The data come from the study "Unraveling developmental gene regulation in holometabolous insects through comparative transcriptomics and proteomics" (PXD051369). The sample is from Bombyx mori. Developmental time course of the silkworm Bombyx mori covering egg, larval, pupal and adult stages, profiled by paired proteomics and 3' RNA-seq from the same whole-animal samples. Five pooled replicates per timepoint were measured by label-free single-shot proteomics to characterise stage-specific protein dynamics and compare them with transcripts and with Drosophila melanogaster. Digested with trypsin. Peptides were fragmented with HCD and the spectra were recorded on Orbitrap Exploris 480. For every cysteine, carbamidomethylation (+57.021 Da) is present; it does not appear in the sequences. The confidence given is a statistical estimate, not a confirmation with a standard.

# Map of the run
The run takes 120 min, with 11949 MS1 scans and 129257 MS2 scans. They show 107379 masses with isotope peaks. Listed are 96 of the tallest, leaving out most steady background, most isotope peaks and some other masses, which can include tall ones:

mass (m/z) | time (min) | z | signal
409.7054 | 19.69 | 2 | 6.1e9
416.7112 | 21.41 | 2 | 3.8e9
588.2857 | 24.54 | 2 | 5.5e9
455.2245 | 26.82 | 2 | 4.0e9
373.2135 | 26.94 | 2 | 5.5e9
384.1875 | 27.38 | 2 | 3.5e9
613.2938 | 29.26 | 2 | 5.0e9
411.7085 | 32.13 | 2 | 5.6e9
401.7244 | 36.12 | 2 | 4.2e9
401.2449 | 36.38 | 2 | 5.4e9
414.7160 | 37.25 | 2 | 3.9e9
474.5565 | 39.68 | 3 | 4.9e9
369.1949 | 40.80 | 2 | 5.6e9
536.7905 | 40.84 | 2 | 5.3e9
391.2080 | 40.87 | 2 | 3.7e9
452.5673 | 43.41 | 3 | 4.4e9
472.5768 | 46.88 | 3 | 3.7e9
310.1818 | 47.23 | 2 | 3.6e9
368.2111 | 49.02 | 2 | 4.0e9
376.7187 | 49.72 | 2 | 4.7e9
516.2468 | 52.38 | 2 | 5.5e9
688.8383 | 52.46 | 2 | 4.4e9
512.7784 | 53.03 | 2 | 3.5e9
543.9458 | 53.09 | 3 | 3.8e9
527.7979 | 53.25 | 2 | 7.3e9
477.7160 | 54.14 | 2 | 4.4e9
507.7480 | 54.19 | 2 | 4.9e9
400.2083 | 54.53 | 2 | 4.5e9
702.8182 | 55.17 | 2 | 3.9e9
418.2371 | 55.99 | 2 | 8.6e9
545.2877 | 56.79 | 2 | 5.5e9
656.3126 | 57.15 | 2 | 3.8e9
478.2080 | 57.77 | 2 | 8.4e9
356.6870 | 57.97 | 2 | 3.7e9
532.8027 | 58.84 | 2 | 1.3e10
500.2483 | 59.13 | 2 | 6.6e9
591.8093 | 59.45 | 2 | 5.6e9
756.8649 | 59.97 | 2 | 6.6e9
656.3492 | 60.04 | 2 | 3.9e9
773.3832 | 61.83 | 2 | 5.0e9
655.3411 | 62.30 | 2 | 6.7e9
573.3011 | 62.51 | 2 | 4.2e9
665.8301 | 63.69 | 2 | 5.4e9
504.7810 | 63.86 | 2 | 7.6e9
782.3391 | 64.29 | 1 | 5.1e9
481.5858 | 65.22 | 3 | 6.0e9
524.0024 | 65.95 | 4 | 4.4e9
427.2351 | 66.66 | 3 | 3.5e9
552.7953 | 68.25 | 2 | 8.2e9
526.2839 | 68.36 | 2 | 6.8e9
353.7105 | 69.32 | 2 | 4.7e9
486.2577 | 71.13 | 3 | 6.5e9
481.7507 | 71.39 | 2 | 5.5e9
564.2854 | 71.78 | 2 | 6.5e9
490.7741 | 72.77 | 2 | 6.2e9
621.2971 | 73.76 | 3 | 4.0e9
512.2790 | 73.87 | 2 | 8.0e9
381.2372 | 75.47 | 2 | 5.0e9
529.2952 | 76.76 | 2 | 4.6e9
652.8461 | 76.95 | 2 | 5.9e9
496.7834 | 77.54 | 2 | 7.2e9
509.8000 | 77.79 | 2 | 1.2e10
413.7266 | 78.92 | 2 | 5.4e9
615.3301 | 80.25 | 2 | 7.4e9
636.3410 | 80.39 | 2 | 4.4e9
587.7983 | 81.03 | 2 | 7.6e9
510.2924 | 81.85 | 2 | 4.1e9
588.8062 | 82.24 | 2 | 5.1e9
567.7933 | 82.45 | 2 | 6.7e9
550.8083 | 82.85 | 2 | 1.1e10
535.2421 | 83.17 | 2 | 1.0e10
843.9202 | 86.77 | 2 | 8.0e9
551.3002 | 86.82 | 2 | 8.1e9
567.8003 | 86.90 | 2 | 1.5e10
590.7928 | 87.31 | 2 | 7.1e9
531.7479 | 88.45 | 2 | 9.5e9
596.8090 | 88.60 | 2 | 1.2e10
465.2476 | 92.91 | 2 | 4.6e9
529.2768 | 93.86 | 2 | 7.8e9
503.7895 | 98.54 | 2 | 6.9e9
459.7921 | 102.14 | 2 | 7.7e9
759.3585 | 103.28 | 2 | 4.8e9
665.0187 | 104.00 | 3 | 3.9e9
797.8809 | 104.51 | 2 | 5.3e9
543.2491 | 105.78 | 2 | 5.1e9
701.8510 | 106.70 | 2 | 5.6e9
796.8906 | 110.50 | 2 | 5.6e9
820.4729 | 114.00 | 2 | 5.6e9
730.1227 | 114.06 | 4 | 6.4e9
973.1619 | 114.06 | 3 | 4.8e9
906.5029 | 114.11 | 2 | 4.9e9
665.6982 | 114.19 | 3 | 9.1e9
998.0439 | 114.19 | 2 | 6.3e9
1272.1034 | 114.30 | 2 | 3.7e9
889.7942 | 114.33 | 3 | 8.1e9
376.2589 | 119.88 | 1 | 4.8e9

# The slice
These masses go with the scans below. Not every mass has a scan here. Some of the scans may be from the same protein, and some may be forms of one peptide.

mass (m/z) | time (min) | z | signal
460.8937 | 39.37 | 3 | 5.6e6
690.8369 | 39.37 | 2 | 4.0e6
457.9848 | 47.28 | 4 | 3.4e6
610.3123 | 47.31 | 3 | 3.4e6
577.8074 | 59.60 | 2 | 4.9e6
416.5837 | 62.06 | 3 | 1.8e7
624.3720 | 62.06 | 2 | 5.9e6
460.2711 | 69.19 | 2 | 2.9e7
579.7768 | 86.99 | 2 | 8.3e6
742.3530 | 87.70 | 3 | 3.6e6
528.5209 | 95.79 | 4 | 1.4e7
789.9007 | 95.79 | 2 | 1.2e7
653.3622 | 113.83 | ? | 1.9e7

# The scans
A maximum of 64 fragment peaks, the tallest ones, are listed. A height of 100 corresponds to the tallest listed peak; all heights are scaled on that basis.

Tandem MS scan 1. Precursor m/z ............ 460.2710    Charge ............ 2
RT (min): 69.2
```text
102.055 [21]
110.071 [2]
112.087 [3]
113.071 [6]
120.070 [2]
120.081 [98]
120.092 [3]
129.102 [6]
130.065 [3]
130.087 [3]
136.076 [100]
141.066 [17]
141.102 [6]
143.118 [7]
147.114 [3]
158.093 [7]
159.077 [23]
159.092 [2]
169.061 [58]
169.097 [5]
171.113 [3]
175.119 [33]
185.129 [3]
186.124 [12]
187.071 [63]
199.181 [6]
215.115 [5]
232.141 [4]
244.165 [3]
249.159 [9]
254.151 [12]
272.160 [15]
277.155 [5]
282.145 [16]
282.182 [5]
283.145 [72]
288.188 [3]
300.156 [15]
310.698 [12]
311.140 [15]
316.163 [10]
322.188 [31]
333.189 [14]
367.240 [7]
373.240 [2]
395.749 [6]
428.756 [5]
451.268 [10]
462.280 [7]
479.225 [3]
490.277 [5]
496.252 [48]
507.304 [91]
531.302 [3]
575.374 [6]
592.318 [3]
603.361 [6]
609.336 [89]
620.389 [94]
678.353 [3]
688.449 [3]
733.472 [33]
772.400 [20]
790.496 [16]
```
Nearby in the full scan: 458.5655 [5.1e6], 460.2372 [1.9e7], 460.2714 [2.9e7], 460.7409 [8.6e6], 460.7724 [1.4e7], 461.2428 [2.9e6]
Possible peptides:
* EGIKGLFR, 0.98
What each peak is:
120.081	immonium F
620.389	y5+
187.071	b2+
169.061	b2-H2O+
733.472	y6+
175.119	y1+
322.188	y2+
159.077	a2+
102.055	a1+
790.496	y7+
282.145	b3-H2O+
272.160	a3+
300.156	b3+
310.698	y5++
186.124	internal KG
451.268	prec-H2O++
143.118	internal GI-CO
158.093	y1-NH3+
367.240	y6++
603.361	y5-NH3+
395.749	y7++
171.113	internal GI
112.087	immonium R-NH3
Further peaks fit a co-eluting peptide: FYLYTGR, 2+, precursor 460.24. Ions: y2+ 232.141, b2+ 311.140, y3+ 333.189, y4+ 496.252, y5+ 609.336, y6+ 772.400

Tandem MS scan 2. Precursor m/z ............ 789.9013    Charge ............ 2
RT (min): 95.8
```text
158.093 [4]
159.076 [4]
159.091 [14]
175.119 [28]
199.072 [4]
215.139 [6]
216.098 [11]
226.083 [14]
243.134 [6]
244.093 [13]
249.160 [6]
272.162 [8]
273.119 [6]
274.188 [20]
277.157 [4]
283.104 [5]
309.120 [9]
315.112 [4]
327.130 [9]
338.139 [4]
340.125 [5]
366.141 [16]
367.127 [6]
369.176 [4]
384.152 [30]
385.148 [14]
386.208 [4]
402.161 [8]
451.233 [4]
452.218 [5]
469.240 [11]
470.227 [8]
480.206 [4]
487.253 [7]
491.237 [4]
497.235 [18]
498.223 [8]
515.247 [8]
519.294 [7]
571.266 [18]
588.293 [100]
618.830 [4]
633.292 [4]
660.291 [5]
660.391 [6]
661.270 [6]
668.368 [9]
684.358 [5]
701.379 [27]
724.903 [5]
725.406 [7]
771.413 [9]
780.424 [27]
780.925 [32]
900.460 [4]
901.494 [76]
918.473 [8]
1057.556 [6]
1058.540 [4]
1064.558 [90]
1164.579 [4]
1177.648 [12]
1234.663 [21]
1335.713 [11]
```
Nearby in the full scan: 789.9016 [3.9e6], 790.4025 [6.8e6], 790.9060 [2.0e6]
Possible peptides:
* ENTGLYLSLPGCVR, 0.99
What each peak is:
588.293	y5+
1064.558	y9+
901.494	y8+
384.152	b4-H2O+
175.119	y1+
701.379	y6+
1234.663	y11+
274.188	y2+
571.266	y5-NH3+
497.235	b5-H2O+
226.083	b2-H2O+
244.093	b2+
1177.648	y10+
216.098	a2+
1335.713	y12+
327.130	b3-H2O+
272.162	internal TGL
515.247	b5+
498.223	b5-NH3+
402.161	b4+
487.253	a5+
273.119	internal NTG
249.160	internal LY-CO
277.157	internal LY
315.112	internal PGC
158.093	y1-NH3+
491.237	y4+
159.076	internal TG

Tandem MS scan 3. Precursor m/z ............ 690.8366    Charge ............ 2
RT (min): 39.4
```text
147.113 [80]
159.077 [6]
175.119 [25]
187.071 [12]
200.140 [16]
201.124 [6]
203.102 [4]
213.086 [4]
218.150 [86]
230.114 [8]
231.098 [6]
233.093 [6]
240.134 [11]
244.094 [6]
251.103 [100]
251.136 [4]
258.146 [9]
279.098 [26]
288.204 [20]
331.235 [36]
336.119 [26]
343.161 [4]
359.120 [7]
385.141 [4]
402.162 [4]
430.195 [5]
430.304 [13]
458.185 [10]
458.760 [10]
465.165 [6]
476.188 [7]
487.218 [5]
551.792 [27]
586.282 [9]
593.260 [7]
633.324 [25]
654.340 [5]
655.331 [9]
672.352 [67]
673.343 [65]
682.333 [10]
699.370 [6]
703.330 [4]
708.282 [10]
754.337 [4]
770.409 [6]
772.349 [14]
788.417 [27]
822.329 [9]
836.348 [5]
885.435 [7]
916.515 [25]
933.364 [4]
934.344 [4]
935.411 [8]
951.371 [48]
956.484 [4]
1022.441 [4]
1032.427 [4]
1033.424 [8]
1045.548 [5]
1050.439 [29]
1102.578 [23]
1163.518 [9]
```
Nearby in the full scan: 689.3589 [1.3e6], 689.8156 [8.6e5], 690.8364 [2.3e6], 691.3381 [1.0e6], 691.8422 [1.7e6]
Possible peptides:
* DYGEKDNEVLAK, 0.99
What each peak is:
251.103	a2+
218.150	y2+
147.113	y1+
951.371	b8+
331.235	y3+
1050.439	b9+
788.417	y7+
551.792	y10++
279.098	b2+
336.119	b3+
916.515	y8+
633.324	y11++
1102.578	y10+
200.140	y2-H2O+
430.304	y4+
187.071	internal GE
240.134	internal EK-H2O
708.282	b6+
458.760	y8++
822.329	b7+
258.146	internal EK
1163.518	b10+
476.188	b8++
359.120	internal DNE
593.260	b5+
465.165	b4+
201.124	y2-NH3+
159.077	internal GE-CO
770.409	y7-H2O+
244.094	internal NE
487.218	internal EKDN
1045.548	y9+
430.195	internal GEKD
934.344	b8-NH3+
1032.427	b9-H2O+
343.161	internal NEV
1022.441	a9+
933.364	b8-H2O+

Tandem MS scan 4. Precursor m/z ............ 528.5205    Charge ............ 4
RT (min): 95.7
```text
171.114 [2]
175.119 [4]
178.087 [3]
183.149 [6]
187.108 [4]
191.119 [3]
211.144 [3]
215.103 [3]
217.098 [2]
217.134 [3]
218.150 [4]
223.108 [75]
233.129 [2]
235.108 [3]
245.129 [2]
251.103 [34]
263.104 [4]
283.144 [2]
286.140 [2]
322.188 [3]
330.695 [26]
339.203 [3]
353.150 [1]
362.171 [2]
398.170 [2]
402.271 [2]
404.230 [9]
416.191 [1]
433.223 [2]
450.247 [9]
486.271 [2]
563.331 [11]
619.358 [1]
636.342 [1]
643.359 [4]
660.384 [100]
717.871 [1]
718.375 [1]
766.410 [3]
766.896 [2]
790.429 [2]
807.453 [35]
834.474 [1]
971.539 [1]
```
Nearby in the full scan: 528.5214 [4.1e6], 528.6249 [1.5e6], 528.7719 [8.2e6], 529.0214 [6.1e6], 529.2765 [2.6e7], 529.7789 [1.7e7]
Possible peptides:
* FDVAFPYGDKHDAFVALAK, 0.90
What each peak is:
263.104	b2+
218.150	y2+
235.108	a2+
486.271	y9++
402.271	y4+
362.171	b3+
636.342	y12++
971.539	y9+
834.474	y8+
718.375	y13++ M+1
717.871	y13++
Further peaks fit a co-eluting peptide: SYFPIQFR, 2+, precursor 529.28. Ions: y1+ 175.119, b2+ 251.103, y2+ 322.188, b3+ 398.170, y3+ 450.247, y4+ 563.331, y5+ 660.384, y6+ 807.453

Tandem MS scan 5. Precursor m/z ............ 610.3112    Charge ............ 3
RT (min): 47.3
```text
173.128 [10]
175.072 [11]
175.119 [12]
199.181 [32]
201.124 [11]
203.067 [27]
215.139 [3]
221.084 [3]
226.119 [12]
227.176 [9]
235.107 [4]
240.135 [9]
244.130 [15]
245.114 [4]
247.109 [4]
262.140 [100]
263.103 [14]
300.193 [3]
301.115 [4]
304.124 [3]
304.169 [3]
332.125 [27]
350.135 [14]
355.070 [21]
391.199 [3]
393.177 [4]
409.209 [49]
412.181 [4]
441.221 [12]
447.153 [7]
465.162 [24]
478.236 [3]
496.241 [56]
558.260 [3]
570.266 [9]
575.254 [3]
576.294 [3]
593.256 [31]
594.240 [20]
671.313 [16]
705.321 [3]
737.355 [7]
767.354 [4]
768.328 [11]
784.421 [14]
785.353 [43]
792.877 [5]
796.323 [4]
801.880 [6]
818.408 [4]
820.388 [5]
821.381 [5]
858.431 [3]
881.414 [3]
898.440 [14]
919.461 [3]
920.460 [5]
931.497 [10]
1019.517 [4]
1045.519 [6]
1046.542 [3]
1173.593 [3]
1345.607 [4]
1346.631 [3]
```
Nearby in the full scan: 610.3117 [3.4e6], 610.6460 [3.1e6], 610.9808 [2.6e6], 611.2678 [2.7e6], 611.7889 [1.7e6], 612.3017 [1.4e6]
Possible peptides:
* IIEKGDQFINTEHER, 0.99
What each peak is:
785.353	y6+
199.181	a2+
671.313	y5+
898.440	y7+
784.421	b7+
441.221	y3+
175.119	y1+
768.328	y6-NH3+
931.497	b8+
227.176	b2+
570.266	y4+
737.355	y12++
1045.519	y8+
801.880	y13++
792.877	y13-H2O++
1345.607	y11+
767.354	y6-H2O+
393.177	y6++
301.115	internal GDQ
881.414	y7-NH3+
858.431	y14++

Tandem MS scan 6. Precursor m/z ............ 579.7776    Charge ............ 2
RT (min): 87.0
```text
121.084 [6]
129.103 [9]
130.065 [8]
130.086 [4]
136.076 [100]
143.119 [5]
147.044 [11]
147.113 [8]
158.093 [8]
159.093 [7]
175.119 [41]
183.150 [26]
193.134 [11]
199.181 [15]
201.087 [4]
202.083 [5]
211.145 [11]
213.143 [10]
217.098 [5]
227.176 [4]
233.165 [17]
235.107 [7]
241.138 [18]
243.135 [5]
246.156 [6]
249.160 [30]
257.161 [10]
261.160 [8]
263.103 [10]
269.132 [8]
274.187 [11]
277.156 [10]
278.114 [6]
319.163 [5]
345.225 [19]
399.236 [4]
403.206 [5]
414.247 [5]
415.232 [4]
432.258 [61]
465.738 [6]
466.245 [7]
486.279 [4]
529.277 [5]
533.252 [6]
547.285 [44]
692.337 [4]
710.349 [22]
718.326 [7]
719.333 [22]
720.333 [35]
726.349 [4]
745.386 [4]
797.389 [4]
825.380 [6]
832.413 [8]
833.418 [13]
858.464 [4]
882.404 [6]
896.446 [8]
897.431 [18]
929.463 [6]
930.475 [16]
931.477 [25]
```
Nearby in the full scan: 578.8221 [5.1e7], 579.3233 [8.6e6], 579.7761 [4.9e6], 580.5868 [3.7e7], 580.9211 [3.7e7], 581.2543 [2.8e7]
Possible peptides:
* FDVAFPYGDK, 0.99
What each peak is:
136.076	immonium Y
897.431	b8+
263.103	b2+
129.103	y1-H2O+
896.446	y8+
147.113	y1+
235.107	a2+
319.163	y3+
130.086	y1-NH3+
726.349	y6+
797.389	y7+

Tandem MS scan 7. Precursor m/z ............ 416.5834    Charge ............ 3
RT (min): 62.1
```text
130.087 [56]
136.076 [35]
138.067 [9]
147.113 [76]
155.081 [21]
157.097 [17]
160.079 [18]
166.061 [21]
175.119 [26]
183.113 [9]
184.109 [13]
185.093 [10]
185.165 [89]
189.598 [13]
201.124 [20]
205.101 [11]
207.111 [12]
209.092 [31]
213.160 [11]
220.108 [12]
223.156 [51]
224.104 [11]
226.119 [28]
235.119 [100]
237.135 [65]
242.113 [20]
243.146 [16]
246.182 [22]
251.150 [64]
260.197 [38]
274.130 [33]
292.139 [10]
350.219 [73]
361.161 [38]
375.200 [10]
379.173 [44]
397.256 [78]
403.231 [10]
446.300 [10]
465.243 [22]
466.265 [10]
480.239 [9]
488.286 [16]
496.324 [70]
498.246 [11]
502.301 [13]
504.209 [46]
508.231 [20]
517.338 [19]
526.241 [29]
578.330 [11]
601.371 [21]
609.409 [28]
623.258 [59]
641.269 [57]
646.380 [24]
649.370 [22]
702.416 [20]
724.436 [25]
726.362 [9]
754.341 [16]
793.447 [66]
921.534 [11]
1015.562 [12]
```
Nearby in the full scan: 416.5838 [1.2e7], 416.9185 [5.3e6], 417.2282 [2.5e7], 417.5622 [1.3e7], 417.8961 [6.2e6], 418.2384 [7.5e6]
Possible peptides:
* VINKFEASLVK, 0.99
What each peak is:
185.165	a2+
147.113	y1+
793.447	y7+
130.087	y1-NH3+
646.380	y6+
246.182	y2+
517.338	y5+
921.534	y8+
213.160	b2+
446.300	y4+
Further peaks fit a co-eluting peptide: HPGSFDIVHIK, 3+, precursor 417.23. Ions: b2+ 235.119, y2+ 260.197, b3+ 292.139, b4+ 379.173, y3+ 397.256, y4+ 496.324, b5+ 526.241, y5+ 609.409, b6+ 641.269, y6+ 724.436, y9+ 1015.562

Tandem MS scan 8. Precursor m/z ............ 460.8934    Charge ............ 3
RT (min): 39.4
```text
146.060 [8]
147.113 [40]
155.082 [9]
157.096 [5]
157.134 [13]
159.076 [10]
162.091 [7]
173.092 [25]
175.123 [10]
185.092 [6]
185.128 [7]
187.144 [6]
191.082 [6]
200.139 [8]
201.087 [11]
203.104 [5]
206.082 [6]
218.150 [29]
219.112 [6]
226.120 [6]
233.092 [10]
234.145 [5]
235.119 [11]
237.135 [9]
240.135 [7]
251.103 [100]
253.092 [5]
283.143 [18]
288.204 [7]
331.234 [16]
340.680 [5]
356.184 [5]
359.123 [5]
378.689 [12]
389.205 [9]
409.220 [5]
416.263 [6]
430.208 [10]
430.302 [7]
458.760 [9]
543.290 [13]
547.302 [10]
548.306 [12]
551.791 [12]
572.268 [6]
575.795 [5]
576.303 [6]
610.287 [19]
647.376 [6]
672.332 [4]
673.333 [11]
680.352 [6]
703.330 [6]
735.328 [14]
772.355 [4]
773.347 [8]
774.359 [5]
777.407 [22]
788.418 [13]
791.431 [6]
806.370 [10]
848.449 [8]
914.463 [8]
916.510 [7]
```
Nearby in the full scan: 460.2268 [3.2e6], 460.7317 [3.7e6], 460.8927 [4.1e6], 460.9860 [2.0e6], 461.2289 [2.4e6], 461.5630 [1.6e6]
The same neutral mass as scan 3, in a different charge state and at about the same time. Shared peaks include that scan's y1+, y2+, y3+, y4+, y7+, y8+, y8++ and y10++.
Possible peptides:
* DYGEKDNEVLAK, 0.99
What each peak is:
251.103	a2+
147.113	y1+
218.150	y2+
331.234	y3+
788.418	y7+
551.791	y10++
458.760	y8++
200.139	y2-H2O+
430.302	y4+
916.510	y8+
359.123	internal DNE

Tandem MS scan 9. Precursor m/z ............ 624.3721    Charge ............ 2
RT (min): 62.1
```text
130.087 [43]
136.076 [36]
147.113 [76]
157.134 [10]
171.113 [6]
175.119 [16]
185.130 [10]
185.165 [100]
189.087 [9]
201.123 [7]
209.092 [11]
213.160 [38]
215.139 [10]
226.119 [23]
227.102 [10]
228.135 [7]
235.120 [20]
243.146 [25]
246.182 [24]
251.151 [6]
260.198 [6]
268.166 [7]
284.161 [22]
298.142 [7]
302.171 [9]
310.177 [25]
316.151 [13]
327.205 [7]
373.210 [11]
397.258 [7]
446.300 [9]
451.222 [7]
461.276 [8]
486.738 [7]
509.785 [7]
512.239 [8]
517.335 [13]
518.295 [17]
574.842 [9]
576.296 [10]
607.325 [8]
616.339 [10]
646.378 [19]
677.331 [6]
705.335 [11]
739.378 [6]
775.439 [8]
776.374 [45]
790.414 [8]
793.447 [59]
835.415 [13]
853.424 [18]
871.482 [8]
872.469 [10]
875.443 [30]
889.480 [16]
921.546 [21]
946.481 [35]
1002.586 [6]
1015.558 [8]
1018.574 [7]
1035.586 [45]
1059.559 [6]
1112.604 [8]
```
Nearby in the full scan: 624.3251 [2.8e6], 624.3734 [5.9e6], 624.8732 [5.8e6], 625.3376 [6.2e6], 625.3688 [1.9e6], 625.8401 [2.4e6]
Same neutral mass as scan 7, at another charge and at about the same time. Shared peaks include scan 7's b2+, y1+, y2+, y4+, y5+, y6+, y7+ and y8+.
Possible peptides:
* VINKFEASLVK, 0.99
What each peak is:
185.165	a2+
147.113	y1+
793.447	y7+
1035.586	y9+
130.087	y1-NH3+
213.160	b2+
243.146	internal NK
310.177	b3-NH3+
246.182	y2+
921.546	y8+
646.378	y6+
518.295	y9++
889.480	b8+
517.335	y5+
446.300	y4+
574.842	y10++
461.276	y8++
775.439	y7-H2O+
201.123	internal SL
228.135	internal IN
327.205	b3+
509.785	y9-NH3++

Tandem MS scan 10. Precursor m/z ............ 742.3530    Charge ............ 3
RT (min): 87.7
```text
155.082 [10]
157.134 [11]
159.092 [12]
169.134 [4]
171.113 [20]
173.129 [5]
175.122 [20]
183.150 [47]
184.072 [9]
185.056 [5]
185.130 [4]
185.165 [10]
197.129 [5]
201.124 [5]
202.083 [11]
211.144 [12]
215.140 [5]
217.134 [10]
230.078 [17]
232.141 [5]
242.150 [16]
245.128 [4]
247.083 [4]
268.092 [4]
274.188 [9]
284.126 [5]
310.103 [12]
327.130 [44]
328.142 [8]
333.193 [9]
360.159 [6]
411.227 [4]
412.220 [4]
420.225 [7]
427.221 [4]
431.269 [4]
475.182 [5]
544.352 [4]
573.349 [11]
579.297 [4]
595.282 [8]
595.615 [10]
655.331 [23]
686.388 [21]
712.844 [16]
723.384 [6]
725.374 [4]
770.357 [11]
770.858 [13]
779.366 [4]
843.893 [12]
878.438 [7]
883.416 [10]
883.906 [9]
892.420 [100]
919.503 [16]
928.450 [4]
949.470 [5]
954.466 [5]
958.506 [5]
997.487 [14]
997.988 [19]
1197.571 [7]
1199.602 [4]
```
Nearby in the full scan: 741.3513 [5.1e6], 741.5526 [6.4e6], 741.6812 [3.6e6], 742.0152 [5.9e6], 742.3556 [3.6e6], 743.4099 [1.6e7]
Possible peptides:
* NDPIPFDDSQGFTTDELRR at M+2, 0.99
What each peak is:
892.420	y15++
183.150	internal PI-CO
327.130	b3+
655.331	y11++
175.122	y1+
997.988	y17++ M+1
230.078	b2+
712.844	y12++
997.487	y17++
770.858	y13++ M+1
211.144	internal PI
310.103	b3-NH3+
843.893	y14++
202.083	a2+
770.357	y13++
573.349	y4+
883.416	y15-H2O++
217.134	internal PF-CO
883.906	y15-NH3++
360.159	internal PFD
475.182	internal PFDD
245.128	internal PF

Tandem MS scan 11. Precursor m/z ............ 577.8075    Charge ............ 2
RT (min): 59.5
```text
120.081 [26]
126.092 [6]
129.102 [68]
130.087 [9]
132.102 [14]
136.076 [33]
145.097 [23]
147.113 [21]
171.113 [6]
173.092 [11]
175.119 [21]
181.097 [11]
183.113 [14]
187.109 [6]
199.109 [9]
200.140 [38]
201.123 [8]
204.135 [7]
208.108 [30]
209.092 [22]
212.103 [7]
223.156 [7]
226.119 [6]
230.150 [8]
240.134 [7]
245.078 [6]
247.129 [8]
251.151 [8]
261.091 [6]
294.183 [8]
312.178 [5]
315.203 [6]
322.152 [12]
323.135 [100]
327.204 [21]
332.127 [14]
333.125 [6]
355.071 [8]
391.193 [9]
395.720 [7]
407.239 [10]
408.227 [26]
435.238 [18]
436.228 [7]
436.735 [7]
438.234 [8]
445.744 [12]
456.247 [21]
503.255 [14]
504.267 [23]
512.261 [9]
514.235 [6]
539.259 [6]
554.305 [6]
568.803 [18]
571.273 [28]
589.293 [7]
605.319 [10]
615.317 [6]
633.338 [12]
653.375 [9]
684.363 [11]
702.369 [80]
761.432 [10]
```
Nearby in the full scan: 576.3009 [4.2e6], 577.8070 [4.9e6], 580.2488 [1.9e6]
Possible peptides:
* QPNIPTKEDL, 0.99
What each peak is:
323.135	b3-NH3+
702.369	y6+
208.108	b2-H2O+
571.273	internal PTKED
408.227	y7++
504.267	y4+
209.092	b2-NH3+
327.204	internal PTK
456.247	y8-H2O++
435.238	b4-H2O+
568.803	prec-H2O++
503.255	b9-H2O++
132.102	y1+
445.744	b8-H2O++
633.338	b6-H2O+
322.152	b3-H2O+
684.363	y6-H2O+
181.097	internal PT-H2O
761.432	b7-H2O+
605.319	y5+
512.261	b9++
199.109	internal PT
247.129	y2+
230.150	internal TK
212.103	internal PN
245.078	internal ED
226.119	b2+
171.113	internal PT-CO

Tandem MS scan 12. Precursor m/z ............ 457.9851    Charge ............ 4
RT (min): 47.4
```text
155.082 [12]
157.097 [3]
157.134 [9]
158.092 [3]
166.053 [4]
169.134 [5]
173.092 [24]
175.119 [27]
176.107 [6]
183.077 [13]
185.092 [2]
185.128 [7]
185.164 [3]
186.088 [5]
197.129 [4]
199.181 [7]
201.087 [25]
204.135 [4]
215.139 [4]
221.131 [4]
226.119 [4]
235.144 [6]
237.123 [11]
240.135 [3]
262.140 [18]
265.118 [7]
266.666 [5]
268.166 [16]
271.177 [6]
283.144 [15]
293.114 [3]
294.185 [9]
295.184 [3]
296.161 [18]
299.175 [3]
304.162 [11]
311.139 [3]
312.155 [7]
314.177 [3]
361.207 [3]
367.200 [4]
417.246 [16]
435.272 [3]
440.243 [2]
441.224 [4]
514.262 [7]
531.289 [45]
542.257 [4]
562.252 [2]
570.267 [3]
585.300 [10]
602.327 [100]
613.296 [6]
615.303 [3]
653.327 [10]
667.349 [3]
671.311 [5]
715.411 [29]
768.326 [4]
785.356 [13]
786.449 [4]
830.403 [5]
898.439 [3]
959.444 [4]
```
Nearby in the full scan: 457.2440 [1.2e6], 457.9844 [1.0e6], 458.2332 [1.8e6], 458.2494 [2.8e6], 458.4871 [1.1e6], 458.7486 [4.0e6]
Same neutral mass as scan 5, in a different charge state and at about the same time. Shared peaks include that scan's y1+, y3+, y4+, y5+, y6+ and y7+.
Possible peptides:
* IIEKGDQFINTEHER, 0.90
What each peak is:
175.119	y1+
785.356	y6+
304.162	y2+
199.181	a2+
671.311	y5+
441.224	y3+
768.326	y6-NH3+
158.092	y1-NH3+
898.439	y7+
570.267	y4+

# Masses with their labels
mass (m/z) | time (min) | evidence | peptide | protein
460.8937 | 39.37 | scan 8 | DYGEKDNEVLAK | Endoplasmic reticulum resident protein 29 (A0A8R1WIC2)
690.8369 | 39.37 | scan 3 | DYGEKDNEVLAK | Endoplasmic reticulum resident protein 29 (A0A8R1WIC2)
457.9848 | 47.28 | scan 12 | IIEKGDQFINTEHER | Endoplasmic reticulum resident protein 29 (A0A8R1WIC2)
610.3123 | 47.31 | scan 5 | IIEKGDQFINTEHER | Endoplasmic reticulum resident protein 29 (A0A8R1WIC2)
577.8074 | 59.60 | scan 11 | QPNIPTKEDL | Endoplasmic reticulum resident protein 29 (A0A8R1WIC2)
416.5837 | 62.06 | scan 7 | VINKFEASLVK | Endoplasmic reticulum resident protein 29 (A0A8R1WIC2)
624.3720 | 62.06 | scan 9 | VINKFEASLVK | Endoplasmic reticulum resident protein 29 (A0A8R1WIC2)
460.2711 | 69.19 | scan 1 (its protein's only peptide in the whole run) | EGIKGLFR | Solute carrier family 25 member 35 (A0A8R2R091) (rests on one peptide)
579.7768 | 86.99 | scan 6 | FDVAFPYGDK | Endoplasmic reticulum resident protein 29 (A0A8R1WIC2)
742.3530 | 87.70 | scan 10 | NDPIPFDDSQGFTTDELRR at M+2 | Endoplasmic reticulum resident protein 29 (A0A8R1WIC2)
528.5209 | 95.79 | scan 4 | FDVAFPYGDKHDAFVALAK | Endoplasmic reticulum resident protein 29 (A0A8R1WIC2)
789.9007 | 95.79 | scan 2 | ENTGLYLSLPGCVR | Endoplasmic reticulum resident protein 29 (A0A8R1WIC2)
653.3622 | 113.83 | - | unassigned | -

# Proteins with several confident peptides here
- Scans 2, 3, 4, 5, 6, 7, 8, 9, 10, 11 and 12: 8 peptides of Endoplasmic reticulum resident protein 29 (A0A8R1WIC2). These scans cover residues 37-66, 83-94, 114-132, 136-149, 198-212 and 245-254 of its 254 residues.